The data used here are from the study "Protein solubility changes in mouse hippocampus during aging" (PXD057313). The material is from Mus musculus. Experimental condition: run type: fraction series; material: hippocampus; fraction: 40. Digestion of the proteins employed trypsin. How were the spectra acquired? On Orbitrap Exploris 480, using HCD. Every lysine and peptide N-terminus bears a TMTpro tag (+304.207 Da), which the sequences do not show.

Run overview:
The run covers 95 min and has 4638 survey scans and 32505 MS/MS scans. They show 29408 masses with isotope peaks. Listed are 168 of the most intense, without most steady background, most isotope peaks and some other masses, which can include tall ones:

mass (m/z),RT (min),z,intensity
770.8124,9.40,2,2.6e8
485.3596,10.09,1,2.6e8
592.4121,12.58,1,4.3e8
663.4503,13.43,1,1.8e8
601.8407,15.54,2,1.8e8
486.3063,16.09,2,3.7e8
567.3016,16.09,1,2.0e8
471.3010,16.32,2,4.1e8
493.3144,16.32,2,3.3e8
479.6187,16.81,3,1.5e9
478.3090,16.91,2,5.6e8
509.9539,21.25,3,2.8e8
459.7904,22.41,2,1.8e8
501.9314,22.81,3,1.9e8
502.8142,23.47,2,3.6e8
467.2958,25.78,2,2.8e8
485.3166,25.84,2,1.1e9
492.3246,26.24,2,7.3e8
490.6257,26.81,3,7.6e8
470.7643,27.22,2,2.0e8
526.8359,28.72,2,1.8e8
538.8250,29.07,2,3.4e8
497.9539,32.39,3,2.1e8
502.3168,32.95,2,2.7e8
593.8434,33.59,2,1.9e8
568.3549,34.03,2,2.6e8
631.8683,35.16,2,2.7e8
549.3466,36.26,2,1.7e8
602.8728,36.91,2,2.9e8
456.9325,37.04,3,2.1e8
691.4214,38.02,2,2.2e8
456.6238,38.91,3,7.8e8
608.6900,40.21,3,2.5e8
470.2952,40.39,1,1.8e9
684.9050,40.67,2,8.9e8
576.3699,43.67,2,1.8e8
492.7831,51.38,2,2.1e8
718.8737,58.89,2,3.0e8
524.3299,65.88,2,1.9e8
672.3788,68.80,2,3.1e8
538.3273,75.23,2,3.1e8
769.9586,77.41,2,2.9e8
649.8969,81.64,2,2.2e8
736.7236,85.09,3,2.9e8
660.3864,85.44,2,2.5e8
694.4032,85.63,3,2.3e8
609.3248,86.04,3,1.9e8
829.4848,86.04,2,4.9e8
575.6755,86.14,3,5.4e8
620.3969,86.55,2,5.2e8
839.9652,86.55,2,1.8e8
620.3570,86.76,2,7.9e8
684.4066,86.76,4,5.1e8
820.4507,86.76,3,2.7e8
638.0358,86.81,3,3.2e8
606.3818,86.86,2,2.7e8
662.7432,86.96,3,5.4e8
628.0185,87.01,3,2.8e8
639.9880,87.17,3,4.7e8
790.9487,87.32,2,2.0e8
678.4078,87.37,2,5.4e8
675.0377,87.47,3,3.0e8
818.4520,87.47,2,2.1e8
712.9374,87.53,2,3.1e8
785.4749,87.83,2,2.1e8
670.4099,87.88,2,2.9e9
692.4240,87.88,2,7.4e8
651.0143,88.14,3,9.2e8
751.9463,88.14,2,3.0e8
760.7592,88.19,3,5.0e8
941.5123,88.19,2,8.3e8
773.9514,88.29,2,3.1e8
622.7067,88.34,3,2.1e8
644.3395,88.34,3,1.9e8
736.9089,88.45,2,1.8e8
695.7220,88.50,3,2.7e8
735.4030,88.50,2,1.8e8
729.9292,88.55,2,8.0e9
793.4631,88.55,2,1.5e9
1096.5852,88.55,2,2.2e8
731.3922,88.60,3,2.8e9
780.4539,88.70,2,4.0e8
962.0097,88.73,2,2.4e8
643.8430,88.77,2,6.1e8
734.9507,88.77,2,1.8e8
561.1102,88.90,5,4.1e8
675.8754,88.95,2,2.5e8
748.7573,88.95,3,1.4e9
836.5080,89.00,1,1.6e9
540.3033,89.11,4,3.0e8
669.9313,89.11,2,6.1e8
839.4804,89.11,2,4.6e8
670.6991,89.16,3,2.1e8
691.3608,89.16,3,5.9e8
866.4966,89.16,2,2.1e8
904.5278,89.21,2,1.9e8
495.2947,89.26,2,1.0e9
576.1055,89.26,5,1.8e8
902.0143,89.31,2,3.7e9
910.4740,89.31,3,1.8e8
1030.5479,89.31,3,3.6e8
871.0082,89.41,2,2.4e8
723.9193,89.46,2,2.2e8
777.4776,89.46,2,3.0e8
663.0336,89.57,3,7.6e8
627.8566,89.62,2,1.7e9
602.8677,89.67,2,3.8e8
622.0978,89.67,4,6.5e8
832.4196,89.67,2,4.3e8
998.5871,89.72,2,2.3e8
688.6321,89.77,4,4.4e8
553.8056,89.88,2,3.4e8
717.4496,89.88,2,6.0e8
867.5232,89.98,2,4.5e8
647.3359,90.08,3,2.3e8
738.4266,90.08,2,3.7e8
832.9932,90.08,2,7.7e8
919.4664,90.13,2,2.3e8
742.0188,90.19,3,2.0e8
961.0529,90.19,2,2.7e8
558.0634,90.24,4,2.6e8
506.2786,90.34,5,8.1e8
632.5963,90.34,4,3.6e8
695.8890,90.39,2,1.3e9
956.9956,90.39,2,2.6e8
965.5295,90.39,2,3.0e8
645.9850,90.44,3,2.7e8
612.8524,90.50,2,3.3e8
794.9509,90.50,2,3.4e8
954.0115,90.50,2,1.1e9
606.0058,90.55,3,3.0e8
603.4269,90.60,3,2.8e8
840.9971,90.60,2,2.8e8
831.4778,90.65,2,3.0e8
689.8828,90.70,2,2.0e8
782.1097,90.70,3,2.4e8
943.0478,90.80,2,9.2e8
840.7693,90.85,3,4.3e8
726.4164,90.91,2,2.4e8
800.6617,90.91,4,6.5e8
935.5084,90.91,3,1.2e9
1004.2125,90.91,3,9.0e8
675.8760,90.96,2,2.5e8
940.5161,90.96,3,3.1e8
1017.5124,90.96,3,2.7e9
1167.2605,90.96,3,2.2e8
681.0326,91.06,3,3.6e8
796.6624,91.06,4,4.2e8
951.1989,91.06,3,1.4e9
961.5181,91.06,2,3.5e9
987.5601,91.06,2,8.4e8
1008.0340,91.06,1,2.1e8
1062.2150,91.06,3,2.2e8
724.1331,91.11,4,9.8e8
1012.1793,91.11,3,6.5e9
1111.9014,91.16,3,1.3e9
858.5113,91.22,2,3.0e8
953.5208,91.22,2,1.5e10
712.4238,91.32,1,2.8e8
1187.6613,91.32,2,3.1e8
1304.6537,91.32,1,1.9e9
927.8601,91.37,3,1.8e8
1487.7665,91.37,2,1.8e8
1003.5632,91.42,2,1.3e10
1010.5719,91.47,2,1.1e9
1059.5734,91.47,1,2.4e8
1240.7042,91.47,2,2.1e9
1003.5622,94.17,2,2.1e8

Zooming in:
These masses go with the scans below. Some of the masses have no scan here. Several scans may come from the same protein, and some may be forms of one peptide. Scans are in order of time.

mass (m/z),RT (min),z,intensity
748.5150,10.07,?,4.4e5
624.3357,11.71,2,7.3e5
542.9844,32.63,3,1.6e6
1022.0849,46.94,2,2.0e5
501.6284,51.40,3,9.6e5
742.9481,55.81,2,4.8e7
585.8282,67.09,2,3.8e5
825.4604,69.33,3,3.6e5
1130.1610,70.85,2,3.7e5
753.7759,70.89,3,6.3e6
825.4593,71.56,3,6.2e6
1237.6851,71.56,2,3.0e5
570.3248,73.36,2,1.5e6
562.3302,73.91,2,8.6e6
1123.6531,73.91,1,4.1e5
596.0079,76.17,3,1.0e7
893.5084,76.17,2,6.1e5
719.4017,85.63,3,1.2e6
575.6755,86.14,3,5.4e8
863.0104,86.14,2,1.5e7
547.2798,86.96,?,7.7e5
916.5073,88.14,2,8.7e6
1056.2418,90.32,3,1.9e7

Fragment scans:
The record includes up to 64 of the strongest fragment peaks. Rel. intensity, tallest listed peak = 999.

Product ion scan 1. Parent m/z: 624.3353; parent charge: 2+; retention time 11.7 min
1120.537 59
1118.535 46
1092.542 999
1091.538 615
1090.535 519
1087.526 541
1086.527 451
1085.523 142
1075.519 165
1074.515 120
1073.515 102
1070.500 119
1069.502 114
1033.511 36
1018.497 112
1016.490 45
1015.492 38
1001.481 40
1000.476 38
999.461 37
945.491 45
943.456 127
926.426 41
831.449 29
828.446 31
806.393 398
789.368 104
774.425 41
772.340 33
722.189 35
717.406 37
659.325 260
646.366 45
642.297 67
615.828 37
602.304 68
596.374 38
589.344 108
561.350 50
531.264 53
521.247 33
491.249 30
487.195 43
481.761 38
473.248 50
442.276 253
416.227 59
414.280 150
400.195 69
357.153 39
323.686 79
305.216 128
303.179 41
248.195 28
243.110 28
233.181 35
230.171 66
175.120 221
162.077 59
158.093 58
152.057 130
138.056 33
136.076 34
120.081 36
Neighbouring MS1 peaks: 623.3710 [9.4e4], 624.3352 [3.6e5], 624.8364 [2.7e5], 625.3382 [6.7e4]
Plausible peptides:
  HFGAGGNQR [99%]
Peak assignments:
120.081	immonium F
158.093	y1-NH3
175.120	y1
243.110	internal-GAGG
303.179	y2
305.216	tag ion
357.153	internal-GGNQ
400.195	y3-NH3
414.280	a1
416.227	b6²⁺
442.276	b1
473.248	b7²⁺
531.264	y5
561.350	a2
589.344	b2
602.304	y6
642.297	y7-NH3
646.366	b3
659.325	y7
717.406	b4
774.425	b5
789.368	y8-NH3
806.393	y8
831.449	b6
945.491	b7

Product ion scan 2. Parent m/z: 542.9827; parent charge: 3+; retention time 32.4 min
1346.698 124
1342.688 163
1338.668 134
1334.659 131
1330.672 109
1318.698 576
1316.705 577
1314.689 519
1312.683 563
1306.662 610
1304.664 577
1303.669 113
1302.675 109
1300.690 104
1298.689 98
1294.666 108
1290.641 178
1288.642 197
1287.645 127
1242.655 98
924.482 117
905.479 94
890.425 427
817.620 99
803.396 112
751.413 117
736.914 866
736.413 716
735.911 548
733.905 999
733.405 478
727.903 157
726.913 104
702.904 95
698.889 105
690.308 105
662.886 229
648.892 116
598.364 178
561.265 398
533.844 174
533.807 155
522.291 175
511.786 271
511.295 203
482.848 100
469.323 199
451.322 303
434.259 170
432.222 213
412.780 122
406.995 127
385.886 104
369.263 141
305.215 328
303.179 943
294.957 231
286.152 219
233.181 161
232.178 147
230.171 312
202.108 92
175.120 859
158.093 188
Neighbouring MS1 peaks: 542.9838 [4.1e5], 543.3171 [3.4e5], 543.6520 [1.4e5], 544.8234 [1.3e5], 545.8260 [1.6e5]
Plausible peptides:
  KSLEEEQR [99%]
Peak assignments:
158.093	y1-NH3
175.120	y1
286.152	y2-NH3
303.179	y2
305.215	tag ion
369.263	b1²⁺
412.780	b2²⁺
432.222	y3
469.323	b3²⁺
533.844	b4²⁺
561.265	y4
598.364	b5²⁺
662.886	b6²⁺
690.308	y5
726.913	b7²⁺
803.396	y6
890.425	y7

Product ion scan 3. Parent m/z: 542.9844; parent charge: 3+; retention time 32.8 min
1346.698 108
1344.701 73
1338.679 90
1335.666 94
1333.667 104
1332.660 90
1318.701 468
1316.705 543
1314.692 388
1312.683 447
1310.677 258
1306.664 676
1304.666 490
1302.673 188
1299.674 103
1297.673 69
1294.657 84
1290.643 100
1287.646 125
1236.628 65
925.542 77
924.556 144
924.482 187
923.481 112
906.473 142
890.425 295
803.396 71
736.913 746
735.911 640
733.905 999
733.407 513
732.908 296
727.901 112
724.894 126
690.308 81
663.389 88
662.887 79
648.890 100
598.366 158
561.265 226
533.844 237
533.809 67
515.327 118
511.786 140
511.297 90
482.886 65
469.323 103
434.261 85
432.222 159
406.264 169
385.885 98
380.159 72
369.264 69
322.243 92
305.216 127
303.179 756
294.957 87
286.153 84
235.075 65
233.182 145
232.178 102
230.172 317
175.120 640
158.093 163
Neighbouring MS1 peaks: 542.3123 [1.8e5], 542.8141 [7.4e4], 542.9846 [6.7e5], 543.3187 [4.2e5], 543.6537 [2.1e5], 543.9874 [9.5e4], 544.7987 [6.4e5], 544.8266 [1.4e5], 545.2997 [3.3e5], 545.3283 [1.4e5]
Same precursor as scan 2 and at about the same time. Shared peaks include scan 2's b6²⁺, y1, y2, y3, y4, y5, y6 and y7.
Plausible peptides:
  KSLEEEQR [99%]
Peak assignments:
158.093	y1-NH3
175.120	y1
286.153	y2-NH3
303.179	y2
305.216	tag ion
369.264	b1²⁺
432.222	y3
469.323	b3²⁺
533.844	b4²⁺
561.265	y4
598.366	b5²⁺
662.887	b6²⁺
663.389	b6²⁺ 13C
690.308	y5
803.396	y6
890.425	y7

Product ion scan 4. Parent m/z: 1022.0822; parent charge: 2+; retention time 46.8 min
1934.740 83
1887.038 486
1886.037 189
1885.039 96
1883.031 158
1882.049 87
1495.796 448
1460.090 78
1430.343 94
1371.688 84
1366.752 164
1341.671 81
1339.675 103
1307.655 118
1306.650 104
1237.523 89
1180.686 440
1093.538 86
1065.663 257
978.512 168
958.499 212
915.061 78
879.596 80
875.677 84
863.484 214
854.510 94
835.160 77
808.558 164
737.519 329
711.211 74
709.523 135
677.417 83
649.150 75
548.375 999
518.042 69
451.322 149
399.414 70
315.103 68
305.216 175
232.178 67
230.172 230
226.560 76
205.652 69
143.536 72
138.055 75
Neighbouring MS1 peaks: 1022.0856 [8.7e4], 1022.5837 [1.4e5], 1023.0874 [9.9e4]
Plausible peptides:
  KAAADDGEEPK [99%]
Peak assignments:
305.216	tag ion
451.322	y1
548.375	y2
677.417	y3
709.523	a1
737.519	b1
808.558	b2
863.484	y5
879.596	b3
978.512	y6
1065.663	b5
1093.538	y7
1180.686	b6
1306.650	y10
1307.655	y10 13C
1366.752	b8
1495.796	b9

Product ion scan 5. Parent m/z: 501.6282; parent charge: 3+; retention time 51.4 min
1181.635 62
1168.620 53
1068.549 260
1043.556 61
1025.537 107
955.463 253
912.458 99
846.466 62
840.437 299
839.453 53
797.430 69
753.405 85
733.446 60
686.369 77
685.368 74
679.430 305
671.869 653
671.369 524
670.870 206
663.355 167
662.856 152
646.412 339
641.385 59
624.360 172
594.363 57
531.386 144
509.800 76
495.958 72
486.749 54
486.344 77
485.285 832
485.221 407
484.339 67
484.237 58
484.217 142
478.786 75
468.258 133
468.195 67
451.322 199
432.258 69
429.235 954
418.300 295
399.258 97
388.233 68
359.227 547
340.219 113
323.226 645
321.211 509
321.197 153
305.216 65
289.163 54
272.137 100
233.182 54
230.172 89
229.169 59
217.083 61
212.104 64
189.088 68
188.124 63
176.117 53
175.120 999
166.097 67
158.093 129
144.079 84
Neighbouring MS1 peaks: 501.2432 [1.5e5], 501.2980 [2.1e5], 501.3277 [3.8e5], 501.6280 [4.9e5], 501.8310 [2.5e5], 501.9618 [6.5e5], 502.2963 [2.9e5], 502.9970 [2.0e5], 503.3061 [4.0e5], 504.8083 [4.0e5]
Plausible peptides:
  LLDSERPVNR [99%]
Peak assignments:
158.093	y1-NH3
175.120	y1
189.088	internal-SE-CO
217.083	internal-SE
272.137	y2-NH3
289.163	y2
305.216	tag ion
321.197	y5²⁺
388.233	y3
418.300	b1
429.235	y7²⁺
468.258	y4-NH3
485.285	y4
486.749	y8²⁺
509.800	b6²⁺
531.386	b2
624.360	y5-NH3
641.385	y5
646.412	b3
733.446	b4
753.405	y6-NH3
839.453	y7-H2O
840.437	y7-NH3
955.463	y8-NH3
1068.549	y9-NH3

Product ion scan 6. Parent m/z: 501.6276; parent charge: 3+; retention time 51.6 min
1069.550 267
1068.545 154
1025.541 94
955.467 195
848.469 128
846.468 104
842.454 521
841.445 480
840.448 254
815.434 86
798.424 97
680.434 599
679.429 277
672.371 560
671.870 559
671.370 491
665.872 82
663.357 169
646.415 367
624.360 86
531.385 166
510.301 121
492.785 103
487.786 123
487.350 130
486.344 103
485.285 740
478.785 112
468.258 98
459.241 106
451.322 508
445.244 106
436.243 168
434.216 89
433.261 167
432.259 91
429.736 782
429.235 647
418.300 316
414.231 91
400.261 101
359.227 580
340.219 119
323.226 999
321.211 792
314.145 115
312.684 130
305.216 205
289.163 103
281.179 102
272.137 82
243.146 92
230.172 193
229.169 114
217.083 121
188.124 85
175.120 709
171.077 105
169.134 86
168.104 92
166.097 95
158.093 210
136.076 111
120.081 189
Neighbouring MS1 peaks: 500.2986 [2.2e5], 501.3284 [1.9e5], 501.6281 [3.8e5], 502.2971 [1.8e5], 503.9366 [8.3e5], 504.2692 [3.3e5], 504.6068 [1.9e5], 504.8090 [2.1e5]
Same precursor as scan 5 and at about the same time. Shared peaks include scan 5's b1, b2, b3, y1, y2, y4 and y7²⁺.
Plausible peptides:
  LLDSERPVNR [99%]
Peak assignments:
158.093	y1-NH3
175.120	y1
243.146	y4²⁺
272.137	y2-NH3
289.163	y2
305.216	tag ion
312.684	y5-NH3²⁺
418.300	b1
429.235	y7²⁺
468.258	y4-NH3
485.285	y4
531.385	b2
624.360	y5-NH3
646.415	b3
955.467	y8-NH3
1068.545	y9-NH3

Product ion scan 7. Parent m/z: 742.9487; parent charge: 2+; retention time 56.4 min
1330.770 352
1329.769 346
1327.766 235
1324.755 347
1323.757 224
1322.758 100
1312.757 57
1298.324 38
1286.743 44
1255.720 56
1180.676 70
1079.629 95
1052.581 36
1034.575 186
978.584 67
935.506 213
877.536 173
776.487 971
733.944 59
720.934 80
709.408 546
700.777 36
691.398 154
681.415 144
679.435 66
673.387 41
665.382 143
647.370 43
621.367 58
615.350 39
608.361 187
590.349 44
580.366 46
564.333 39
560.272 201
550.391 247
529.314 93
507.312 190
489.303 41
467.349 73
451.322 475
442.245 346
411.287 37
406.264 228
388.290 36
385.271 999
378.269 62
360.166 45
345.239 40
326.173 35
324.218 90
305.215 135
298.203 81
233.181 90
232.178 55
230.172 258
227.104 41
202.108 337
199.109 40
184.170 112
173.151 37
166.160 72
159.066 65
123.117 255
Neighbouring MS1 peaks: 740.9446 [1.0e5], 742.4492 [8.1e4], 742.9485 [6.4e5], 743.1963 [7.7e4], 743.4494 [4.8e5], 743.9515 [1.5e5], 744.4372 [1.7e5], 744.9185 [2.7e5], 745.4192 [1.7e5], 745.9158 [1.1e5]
Plausible peptides:
  TTTTPEVK [99%]
Peak assignments:
305.215	tag ion
326.173	internal-PEV
378.269	a1
406.264	b1
451.322	y1
489.303	b2-H2O
507.312	b2
550.391	y2
580.366	a3
590.349	b3-H2O
608.361	b3
679.435	y3
681.415	a4
691.398	b4-H2O
709.408	b4
733.944	precursor-H2O²⁺
776.487	y4
877.536	y5
935.506	b6
978.584	y6
1034.575	b7
1079.629	y7

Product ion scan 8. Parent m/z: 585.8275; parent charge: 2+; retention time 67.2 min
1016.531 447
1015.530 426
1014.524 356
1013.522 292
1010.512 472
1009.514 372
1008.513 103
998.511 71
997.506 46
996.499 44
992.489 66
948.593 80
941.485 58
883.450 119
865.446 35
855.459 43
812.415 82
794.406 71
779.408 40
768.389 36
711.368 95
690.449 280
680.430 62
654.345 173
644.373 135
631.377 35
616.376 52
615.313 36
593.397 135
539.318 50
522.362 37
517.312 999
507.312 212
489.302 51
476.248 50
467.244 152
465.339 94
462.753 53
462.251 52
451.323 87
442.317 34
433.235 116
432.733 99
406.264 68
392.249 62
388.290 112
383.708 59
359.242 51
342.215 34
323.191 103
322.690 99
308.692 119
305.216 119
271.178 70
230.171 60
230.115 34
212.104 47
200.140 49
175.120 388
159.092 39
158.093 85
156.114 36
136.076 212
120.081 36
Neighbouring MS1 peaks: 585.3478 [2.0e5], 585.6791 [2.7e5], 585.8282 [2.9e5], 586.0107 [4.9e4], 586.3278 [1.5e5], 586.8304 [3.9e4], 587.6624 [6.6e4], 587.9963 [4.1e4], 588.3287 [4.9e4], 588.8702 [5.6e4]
Plausible peptides:
  SFDGTALR [99%]
Peak assignments:
120.081	immonium F
158.093	y1-NH3
175.120	y1
212.104	internal-GTA-H2O
230.115	internal-GTA
271.178	y2-NH3
305.216	tag ion
342.215	y3-NH3
359.242	y3
392.249	b1
517.312	y5
539.318	b2
615.313	y6-NH3
654.345	b3
711.368	b4
779.408	y7
794.406	b5-H2O
812.415	b5
855.459	a6
865.446	b6-H2O
883.450	b6

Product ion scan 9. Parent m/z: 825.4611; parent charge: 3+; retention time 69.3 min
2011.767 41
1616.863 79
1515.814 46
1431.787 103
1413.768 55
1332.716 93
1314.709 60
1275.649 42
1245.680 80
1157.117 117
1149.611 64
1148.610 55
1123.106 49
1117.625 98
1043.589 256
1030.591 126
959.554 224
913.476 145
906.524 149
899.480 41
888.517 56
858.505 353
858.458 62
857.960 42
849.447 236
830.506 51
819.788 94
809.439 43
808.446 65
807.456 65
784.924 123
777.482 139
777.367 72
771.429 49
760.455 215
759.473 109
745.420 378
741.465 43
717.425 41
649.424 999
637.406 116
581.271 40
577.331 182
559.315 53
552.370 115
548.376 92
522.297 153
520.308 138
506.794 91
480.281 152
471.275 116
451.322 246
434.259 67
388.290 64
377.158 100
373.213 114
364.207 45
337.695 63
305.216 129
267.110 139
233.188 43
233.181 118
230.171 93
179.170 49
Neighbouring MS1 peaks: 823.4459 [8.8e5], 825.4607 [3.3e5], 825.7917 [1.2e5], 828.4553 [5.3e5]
Plausible peptides:
  SQGPALTASQSVHEQPTK [99%]
Peak assignments:
267.110	internal-HE
305.216	tag ion
373.213	internal-LTAS
451.322	y1
520.308	b2
522.297	y6²⁺
552.370	y2
559.315	b3-H2O
577.331	b3
649.424	y3
717.425	a5
745.420	b5
759.473	y4-H2O
760.455	y4-NH3
777.482	y4
784.924	b13²⁺
819.788	precursor-NH3³⁺
830.506	a6
849.447	b14²⁺
858.505	b6
888.517	y5-H2O
906.524	y5
913.476	b15²⁺
959.554	b7
1030.591	b8
1043.589	y6
1117.625	b9
1245.680	b10
1314.709	b11-H2O
1332.716	b11
1413.768	b12-H2O
1431.787	b12
1515.814	y11
1616.863	y12

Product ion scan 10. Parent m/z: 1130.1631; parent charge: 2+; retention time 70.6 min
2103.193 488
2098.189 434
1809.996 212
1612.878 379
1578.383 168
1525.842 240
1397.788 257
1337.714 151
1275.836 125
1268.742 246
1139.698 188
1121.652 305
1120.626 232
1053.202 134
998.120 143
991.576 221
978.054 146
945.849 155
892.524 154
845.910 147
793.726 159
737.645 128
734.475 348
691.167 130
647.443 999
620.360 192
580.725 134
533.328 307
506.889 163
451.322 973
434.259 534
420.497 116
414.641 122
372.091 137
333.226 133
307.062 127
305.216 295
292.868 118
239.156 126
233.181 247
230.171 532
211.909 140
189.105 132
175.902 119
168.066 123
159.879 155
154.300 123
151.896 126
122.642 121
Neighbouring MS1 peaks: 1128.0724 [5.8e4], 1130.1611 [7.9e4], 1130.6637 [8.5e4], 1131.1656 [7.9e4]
Plausible peptides:
  EVSSKEEQSPVK [99%]
Peak assignments:
305.216	tag ion
434.259	b1
451.322	y1
533.328	b2
620.360	b3
647.443	y3
734.475	y4
991.576	y6
1120.626	y7
1121.652	precursor-NH3²⁺
1139.698	b5
1268.742	b6
1397.788	b7
1525.842	b8
1612.878	b9

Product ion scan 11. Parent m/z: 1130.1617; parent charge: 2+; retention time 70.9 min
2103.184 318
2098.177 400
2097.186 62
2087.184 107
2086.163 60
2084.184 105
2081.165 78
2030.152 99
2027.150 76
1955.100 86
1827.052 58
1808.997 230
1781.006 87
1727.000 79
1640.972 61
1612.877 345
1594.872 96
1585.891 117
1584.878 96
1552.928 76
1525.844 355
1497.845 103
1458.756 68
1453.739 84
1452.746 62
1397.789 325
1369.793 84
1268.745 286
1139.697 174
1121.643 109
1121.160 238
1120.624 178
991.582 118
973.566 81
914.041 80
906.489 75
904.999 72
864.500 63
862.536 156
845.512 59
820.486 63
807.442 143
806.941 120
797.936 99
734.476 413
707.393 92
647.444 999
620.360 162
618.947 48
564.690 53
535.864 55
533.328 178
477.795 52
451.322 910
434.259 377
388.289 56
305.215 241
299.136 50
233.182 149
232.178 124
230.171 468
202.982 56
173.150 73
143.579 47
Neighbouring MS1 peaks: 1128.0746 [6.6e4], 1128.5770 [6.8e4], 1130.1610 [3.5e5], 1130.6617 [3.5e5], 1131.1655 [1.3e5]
Same precursor as scan 10 and at about the same time. The peaks in common include scan 10's b7, b8, b9, y1, y3, y4, y6 and y7.
Plausible peptides:
  EVSSKEEQSPVK [99%]
Peak assignments:
305.215	tag ion
434.259	b1
451.322	y1
533.328	b2
620.360	b3
647.444	y3
707.393	b4
734.476	y4
797.936	b9-H2O²⁺
806.941	b9²⁺
807.442	b9²⁺ 13C
820.486	y9²⁺
845.512	y5-NH3
862.536	y5
904.999	b11²⁺
973.566	y6-H2O
991.582	y6
1120.624	y7
1121.160	precursor-H2O²⁺
1121.643	precursor-NH3²⁺
1139.697	b5
1268.745	b6
1369.793	a7
1397.789	b7
1497.845	a8
1525.844	b8
1552.928	y8
1584.878	a9
1585.891	a9 13C
1594.872	b9-H2O
1612.877	b9
1727.000	y10
1781.006	a11
1808.997	b11

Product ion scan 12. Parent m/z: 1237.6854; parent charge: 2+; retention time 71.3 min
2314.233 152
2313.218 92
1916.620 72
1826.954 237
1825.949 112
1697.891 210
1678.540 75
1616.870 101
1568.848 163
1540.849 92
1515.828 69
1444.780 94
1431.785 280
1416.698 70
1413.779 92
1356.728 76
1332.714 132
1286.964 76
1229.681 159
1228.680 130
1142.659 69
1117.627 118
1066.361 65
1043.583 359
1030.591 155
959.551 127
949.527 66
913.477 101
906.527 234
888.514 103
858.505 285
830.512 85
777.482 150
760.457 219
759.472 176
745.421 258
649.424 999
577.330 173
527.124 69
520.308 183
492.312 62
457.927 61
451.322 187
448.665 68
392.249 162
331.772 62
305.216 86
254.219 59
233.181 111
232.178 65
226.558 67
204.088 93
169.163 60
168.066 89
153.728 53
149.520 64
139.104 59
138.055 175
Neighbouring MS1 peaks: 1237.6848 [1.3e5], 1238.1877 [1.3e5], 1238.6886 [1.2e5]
The same neutral mass as scan 9, in a different charge state, but 2 min later. The peaks in common include that scan's b15²⁺, y1, y3, y4, y5, y6, y11 and y12.
Plausible peptides:
  SQGPALTASQSVHEQPTK [99%]
Peak assignments:
305.216	tag ion
392.249	b1
451.322	y1
492.312	a2
520.308	b2
577.330	b3
649.424	y3
745.421	b5
759.472	y4-H2O
760.457	y4-NH3
777.482	y4
830.512	a6
858.505	b6
888.514	y5-H2O
906.527	y5
913.477	b15²⁺
949.527	y15²⁺
959.551	b7
1030.591	b8
1043.583	y6
1117.627	b9
1142.659	y7
1228.680	precursor-H2O²⁺
1229.681	y8
1332.714	b11
1413.779	b12-H2O
1431.785	b12
1444.780	y10
1515.828	y11
1540.849	a13
1568.848	b13
1616.870	y12
1697.891	b14
1825.949	b15
1826.954	b15 13C

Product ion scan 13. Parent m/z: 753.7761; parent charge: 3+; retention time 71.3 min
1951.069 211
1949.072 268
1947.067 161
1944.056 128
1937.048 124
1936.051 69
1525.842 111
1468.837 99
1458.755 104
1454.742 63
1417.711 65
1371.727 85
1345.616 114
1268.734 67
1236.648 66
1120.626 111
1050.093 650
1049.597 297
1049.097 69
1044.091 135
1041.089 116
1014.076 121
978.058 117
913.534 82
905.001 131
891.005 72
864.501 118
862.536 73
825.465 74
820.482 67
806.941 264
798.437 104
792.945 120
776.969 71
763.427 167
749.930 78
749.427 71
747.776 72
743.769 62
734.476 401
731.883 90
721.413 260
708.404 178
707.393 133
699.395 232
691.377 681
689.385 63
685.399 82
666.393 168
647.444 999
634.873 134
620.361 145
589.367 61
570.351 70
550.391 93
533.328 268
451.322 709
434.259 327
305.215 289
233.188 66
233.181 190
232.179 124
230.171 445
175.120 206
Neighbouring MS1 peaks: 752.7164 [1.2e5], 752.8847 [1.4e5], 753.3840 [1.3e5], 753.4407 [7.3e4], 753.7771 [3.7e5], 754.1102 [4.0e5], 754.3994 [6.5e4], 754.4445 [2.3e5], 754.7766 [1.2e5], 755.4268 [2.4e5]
Same neutral mass as scan 11, in a different charge state and at about the same time. The peaks in common include that scan's b9²⁺, b11²⁺, y1, y3, y4, y5, y7 and y9²⁺.
Plausible peptides:
  EVSSKEEQSPVK [99%]
Peak assignments:
305.215	tag ion
434.259	b1
451.322	y1
533.328	b2
550.391	y2
570.351	b5²⁺
620.361	b3
634.873	b6²⁺
647.444	y3
689.385	b4-H2O
699.395	b7²⁺
707.393	b4
734.476	y4
747.776	precursor-H2O³⁺
763.427	b8²⁺
776.969	y8²⁺
806.941	b9²⁺
820.482	y9²⁺
862.536	y5
905.001	b11²⁺
913.534	y11²⁺
1120.626	y7
1268.734	b6
1525.842	b8

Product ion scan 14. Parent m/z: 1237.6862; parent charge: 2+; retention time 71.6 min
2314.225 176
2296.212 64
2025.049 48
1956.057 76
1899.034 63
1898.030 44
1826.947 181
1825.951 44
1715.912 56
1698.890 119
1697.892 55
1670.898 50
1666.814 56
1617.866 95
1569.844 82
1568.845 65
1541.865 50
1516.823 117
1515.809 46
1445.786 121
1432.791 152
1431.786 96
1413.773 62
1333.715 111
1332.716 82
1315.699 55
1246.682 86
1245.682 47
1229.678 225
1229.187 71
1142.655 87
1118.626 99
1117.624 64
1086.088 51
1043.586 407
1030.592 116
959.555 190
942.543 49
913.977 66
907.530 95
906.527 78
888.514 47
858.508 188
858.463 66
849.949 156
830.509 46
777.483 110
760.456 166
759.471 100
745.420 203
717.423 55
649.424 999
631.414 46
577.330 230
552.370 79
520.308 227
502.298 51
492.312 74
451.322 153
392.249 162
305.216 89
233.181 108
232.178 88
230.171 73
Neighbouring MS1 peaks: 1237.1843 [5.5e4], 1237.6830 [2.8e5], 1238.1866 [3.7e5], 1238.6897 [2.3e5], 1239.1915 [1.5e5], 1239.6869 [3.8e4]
Same precursor as scan 12 and at about the same time. Recurring here: scan 12's y1, y3, y4, y5, y6, y7, y8 and y11.
Plausible peptides:
  SQGPALTASQSVHEQPTK [99%]
Peak assignments:
305.216	tag ion
392.249	b1
451.322	y1
492.312	a2
502.298	b2-H2O
520.308	b2
552.370	y2
577.330	b3
631.414	y3-H2O
649.424	y3
717.423	a5
745.420	b5
759.471	y4-H2O
760.456	y4-NH3
777.483	y4
830.509	a6
858.508	b6
888.514	y5-H2O
906.527	y5
959.555	b7
1030.592	b8
1043.586	y6
1117.624	b9
1142.655	y7
1229.678	y8
1245.682	b10
1315.699	b11-NH3
1332.716	b11
1333.715	b11 13C
1413.773	b12-H2O
1431.786	b12
1432.791	b12 13C
1515.809	y11
1568.845	b13
1569.844	b13 13C
1697.892	b14
1825.951	b15
1898.030	y15
1899.034	y15 13C

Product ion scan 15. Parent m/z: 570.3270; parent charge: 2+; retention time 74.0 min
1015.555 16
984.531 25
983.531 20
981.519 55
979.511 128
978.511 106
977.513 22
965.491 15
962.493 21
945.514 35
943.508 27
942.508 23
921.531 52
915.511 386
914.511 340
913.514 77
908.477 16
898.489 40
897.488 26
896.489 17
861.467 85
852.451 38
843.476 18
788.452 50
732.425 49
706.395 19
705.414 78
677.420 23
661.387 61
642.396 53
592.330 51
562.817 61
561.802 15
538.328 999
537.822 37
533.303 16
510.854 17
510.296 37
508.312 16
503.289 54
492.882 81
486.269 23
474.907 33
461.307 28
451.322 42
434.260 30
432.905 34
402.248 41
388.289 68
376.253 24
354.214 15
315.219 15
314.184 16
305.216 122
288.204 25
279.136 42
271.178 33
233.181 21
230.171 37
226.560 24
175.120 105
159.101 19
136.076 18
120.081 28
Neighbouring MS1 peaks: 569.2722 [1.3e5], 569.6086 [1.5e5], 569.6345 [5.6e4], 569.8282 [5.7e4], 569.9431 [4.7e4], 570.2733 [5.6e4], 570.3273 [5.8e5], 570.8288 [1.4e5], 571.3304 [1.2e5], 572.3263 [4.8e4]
Plausible peptides:
  EGTLM(ox)IR [90%]
Peak assignments:
175.120	y1
271.178	y2-NH3
288.204	y2
305.216	tag ion
434.260	b1
538.328	precursor-CH4SO²⁺
592.330	b3
642.396	y6-CH4SO
677.420	a4
705.414	b4
706.395	y6
788.452	b5-CH4SO
852.451	b5

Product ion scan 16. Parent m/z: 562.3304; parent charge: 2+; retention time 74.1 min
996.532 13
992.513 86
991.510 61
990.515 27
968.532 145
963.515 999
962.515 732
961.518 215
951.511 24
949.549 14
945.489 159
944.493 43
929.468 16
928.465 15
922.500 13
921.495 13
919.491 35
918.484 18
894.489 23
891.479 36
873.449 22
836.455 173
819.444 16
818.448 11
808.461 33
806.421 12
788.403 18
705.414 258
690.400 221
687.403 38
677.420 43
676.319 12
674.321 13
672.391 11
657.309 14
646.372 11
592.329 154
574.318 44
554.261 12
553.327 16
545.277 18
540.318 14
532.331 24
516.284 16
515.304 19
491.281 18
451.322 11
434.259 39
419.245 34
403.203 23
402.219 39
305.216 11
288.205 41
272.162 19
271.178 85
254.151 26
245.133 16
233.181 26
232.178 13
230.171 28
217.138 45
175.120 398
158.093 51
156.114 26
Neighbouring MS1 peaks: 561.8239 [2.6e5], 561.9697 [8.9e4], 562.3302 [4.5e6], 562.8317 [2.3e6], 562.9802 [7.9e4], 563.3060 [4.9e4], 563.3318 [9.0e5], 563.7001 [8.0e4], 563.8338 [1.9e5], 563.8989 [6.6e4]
Against scan 15, the neutral mass is about 15.99 Da lighter. Shared peaks include scan 15's b1, b3, b4, y1 and y2. Shifted by that mass: scan 15's b5 to 836.455, y6 to 690.400.
Plausible peptides:
  EGTLMIR [99%]
Peak assignments:
158.093	y1-NH3
175.120	y1
254.151	internal-GTL-H2O
271.178	y2-NH3
272.162	internal-GTL
288.205	y2
305.216	tag ion
402.219	y3-NH3
403.203	internal-GTLM
419.245	y3
434.259	b1
491.281	b2
515.304	y4-NH3
532.331	y4
553.327	precursor-H2O²⁺
574.318	b3-H2O
592.329	b3
672.391	y6-H2O
677.420	a4
687.403	b4-H2O
690.400	y6
705.414	b4
808.461	a5
818.448	b5-H2O
836.455	b5
949.549	b6

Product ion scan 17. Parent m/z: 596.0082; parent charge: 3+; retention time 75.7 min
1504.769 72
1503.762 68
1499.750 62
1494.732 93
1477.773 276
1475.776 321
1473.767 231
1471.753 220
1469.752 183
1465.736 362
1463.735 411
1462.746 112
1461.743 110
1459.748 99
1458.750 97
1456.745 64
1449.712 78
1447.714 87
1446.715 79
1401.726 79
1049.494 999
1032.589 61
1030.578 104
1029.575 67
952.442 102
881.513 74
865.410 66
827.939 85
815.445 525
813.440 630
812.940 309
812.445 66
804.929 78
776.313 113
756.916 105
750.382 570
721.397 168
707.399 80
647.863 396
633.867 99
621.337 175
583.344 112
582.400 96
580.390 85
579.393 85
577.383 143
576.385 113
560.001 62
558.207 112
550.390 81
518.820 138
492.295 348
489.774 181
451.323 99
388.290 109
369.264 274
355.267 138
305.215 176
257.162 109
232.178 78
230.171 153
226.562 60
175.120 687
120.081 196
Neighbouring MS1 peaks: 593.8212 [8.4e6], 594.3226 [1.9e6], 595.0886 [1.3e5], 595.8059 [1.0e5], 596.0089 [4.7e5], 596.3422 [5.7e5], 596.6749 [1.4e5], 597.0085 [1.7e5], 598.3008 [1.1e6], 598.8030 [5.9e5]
Plausible peptides:
  KPSDEEFAVR [99%]
Peak assignments:
120.081	immonium F
175.120	y1
257.162	y2-NH3
305.215	tag ion
369.264	b1²⁺
492.295	y4
518.820	b4²⁺
558.207	internal-PSDEE
583.344	b5²⁺
621.337	y5
647.863	b6²⁺
721.397	b7²⁺
750.382	y6
756.916	b8²⁺
865.410	y7
952.442	y8
1049.494	y9

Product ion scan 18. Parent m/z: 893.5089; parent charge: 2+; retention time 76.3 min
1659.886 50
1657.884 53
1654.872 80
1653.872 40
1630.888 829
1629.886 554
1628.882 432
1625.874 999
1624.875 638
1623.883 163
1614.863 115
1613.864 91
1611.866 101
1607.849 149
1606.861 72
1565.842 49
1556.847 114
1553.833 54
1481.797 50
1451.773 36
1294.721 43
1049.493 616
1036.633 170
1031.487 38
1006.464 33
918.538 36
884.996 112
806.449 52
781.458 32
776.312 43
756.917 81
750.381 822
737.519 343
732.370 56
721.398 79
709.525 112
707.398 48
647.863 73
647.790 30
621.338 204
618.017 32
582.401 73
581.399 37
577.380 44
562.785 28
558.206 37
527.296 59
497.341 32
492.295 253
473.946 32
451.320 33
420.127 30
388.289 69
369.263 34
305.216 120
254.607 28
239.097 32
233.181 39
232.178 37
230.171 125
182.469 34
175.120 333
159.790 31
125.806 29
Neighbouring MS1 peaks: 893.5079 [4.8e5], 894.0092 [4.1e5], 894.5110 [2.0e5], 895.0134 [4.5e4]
The same neutral mass as scan 17, at another charge. The peaks in common include scan 17's b6²⁺, b7²⁺, b8²⁺, y1, y4, y5, y6 and y9.
Plausible peptides:
  KPSDEEFAVR [99%]
Peak assignments:
175.120	y1
305.216	tag ion
492.295	y4
558.206	internal-PSDEE
621.338	y5
647.863	b6²⁺
709.525	a1
721.398	b7²⁺
732.370	y6-H2O
737.519	b1
750.381	y6
756.917	b8²⁺
806.449	b9²⁺
884.996	precursor-NH3²⁺
1031.487	y9-H2O
1036.633	b4
1049.493	y9
1294.721	b6

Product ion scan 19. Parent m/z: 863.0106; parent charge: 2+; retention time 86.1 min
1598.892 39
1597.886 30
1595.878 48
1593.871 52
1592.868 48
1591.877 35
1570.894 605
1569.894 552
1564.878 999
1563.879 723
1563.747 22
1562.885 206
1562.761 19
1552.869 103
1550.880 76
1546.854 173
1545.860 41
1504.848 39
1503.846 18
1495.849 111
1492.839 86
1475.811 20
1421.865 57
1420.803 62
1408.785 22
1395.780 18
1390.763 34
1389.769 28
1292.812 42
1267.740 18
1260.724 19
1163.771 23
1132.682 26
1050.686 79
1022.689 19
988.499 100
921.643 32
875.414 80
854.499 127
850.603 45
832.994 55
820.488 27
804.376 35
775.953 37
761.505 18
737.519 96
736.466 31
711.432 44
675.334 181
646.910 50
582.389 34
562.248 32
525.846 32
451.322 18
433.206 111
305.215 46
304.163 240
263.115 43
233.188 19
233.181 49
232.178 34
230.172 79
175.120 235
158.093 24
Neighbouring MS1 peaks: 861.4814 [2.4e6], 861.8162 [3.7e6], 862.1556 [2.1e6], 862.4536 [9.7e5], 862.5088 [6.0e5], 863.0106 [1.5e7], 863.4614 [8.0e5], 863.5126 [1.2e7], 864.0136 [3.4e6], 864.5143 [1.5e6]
Plausible peptides:
  KIAELEEER [99%]
Peak assignments:
158.093	y1-NH3
175.120	y1
304.163	y2
305.215	tag ion
433.206	y3
525.846	b4²⁺
562.248	y4
582.389	b5²⁺
646.910	b6²⁺
675.334	y5
711.432	b7²⁺
737.519	b1
775.953	b8²⁺
804.376	y6
850.603	b2
854.499	precursor-NH3²⁺
875.414	y7
921.643	b3
988.499	y8
1022.689	a4
1050.686	b4
1163.771	b5
1292.812	b6
1421.865	b7

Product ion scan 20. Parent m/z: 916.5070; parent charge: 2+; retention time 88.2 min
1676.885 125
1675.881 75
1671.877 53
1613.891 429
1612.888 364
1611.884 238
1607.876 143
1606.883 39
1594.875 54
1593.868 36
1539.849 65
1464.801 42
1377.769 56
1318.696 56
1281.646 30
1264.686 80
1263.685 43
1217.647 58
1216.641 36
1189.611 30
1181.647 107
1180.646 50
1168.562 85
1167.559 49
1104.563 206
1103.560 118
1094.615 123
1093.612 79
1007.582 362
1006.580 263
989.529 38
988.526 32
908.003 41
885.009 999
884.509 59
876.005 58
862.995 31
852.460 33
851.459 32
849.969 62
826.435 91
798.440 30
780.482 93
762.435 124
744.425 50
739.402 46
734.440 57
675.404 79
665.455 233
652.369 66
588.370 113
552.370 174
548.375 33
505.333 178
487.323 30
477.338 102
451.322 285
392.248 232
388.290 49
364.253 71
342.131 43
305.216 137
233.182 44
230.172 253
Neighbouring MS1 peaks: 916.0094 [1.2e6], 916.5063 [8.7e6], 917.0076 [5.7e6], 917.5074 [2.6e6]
Plausible peptides:
  SLM(ox)SSPEDLTK [99%]
Peak assignments:
305.216	tag ion
342.131	internal-PED
364.253	a1
392.248	b1
451.322	y1
477.338	a2
487.323	b2-H2O
505.333	b2
552.370	y2
588.370	b3-CH4SO
652.369	b3
665.455	y3
675.404	b4-CH4SO
739.402	b4
762.435	b5-CH4SO
780.482	y4
798.440	a5
826.435	b5
884.509	precursor-CH4SO²⁺
988.526	b7-CH4SO
989.529	b7-CH4SO 13C
1006.580	y6
1093.612	y7
1103.560	b8-CH4SO
1167.559	b8
1180.646	y8
1216.641	b9-CH4SO
1263.685	y9-CH4SO

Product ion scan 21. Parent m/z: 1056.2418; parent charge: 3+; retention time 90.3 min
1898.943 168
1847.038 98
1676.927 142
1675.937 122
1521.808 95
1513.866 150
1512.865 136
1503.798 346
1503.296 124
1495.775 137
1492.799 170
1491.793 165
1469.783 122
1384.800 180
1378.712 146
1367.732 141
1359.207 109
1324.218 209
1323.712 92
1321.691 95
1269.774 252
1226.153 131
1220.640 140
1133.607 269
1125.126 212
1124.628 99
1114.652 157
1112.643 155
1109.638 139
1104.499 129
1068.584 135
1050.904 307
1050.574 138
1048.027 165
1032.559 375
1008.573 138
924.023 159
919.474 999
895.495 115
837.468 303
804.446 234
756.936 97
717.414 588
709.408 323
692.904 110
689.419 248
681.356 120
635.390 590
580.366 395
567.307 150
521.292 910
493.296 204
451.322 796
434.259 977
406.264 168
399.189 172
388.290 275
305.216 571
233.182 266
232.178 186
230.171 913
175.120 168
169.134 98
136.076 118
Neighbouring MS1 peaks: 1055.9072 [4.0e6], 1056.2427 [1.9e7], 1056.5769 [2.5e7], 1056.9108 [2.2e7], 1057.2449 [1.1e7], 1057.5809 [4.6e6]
Plausible peptides:
  ESPVSDLTSTGLYQDKQEEK [99%]
Peak assignments:
136.076	immonium Y
305.216	tag ion
399.189	internal-PVSD
406.264	a1
434.259	b1
451.322	y1
493.296	a2
521.292	b2
580.366	y2
635.390	y5²⁺
689.419	a4
692.904	y6²⁺
709.408	y3
717.414	b4
756.936	y7²⁺
804.446	b5
837.468	y4
919.474	b6
1032.559	b7
1050.574	precursor-NH3³⁺
1050.904	precursor-NH3³⁺ 13C
1124.628	y14²⁺
1125.126	y14²⁺ 13C
1133.607	b8
1220.640	b9
1269.774	y5
1321.691	b10
1323.712	y18²⁺
1324.218	y18²⁺ 13C
1378.712	b11
1384.800	y6
1491.793	b12
1492.799	b12 13C
1512.865	y7
1513.866	y7 13C
1675.937	y8
1676.927	y8 13C

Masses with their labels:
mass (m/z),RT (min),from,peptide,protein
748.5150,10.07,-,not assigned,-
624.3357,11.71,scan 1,HFGAGGNQR,Vps35
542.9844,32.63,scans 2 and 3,KSLEEEQR,Arhgef7
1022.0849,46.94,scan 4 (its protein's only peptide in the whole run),KAAADDGEEPK,Apex1 (rests on one peptide)
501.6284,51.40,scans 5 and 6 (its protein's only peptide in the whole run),LLDSERPVNR,Sulf2 (rests on one peptide)
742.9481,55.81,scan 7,TTTTPEVK,Map1b
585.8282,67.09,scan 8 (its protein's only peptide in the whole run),SFDGTALR,Heatr3 (rests on one peptide)
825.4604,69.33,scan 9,SQGPALTASQSVHEQPTK,Tnik
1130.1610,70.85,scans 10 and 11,EVSSKEEQSPVK,Map1b
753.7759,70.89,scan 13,EVSSKEEQSPVK,Map1b
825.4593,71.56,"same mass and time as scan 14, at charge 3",SQGPALTASQSVHEQPTK,Tnik
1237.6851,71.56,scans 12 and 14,SQGPALTASQSVHEQPTK,Tnik
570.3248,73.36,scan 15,EGTLM(ox)IR,Tnik
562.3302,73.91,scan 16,EGTLMIR,Tnik
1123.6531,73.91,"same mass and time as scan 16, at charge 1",EGTLMIR,Tnik
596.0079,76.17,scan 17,KPSDEEFAVR,Arhgef7
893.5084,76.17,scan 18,KPSDEEFAVR,Arhgef7
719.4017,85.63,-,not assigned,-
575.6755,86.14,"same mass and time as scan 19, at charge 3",KIAELEEER,Map1b
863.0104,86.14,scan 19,KIAELEEER,Map1b
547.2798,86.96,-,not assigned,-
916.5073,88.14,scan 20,SLM(ox)SSPEDLTK,Map1b
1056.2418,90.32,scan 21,ESPVSDLTSTGLYQDKQEEK,Map1b

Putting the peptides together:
- Scans 2, 3, 17 and 18: 2 peptides of Rho guanine nucleotide exchange factor 7 (Arhgef7, Q9ES28). These scans cover residues 671-680 and 829-836 of its 862 residues.
- Scans 7, 10, 11, 13, 19, 20 and 21: 5 peptides of Microtubule-associated protein 1B (Map1b, P14873). These scans cover residues 327-335, 606-617, 825-835, 1437-1456 and 2298-2305 of its 2464 residues.
- Scans 9, 12, 14, 15 and 16: 2 peptides of Traf2 and NCK-interacting protein kinase (Tnik, P83510). These scans cover residues 571-588 and 863-869 of its 1323 residues.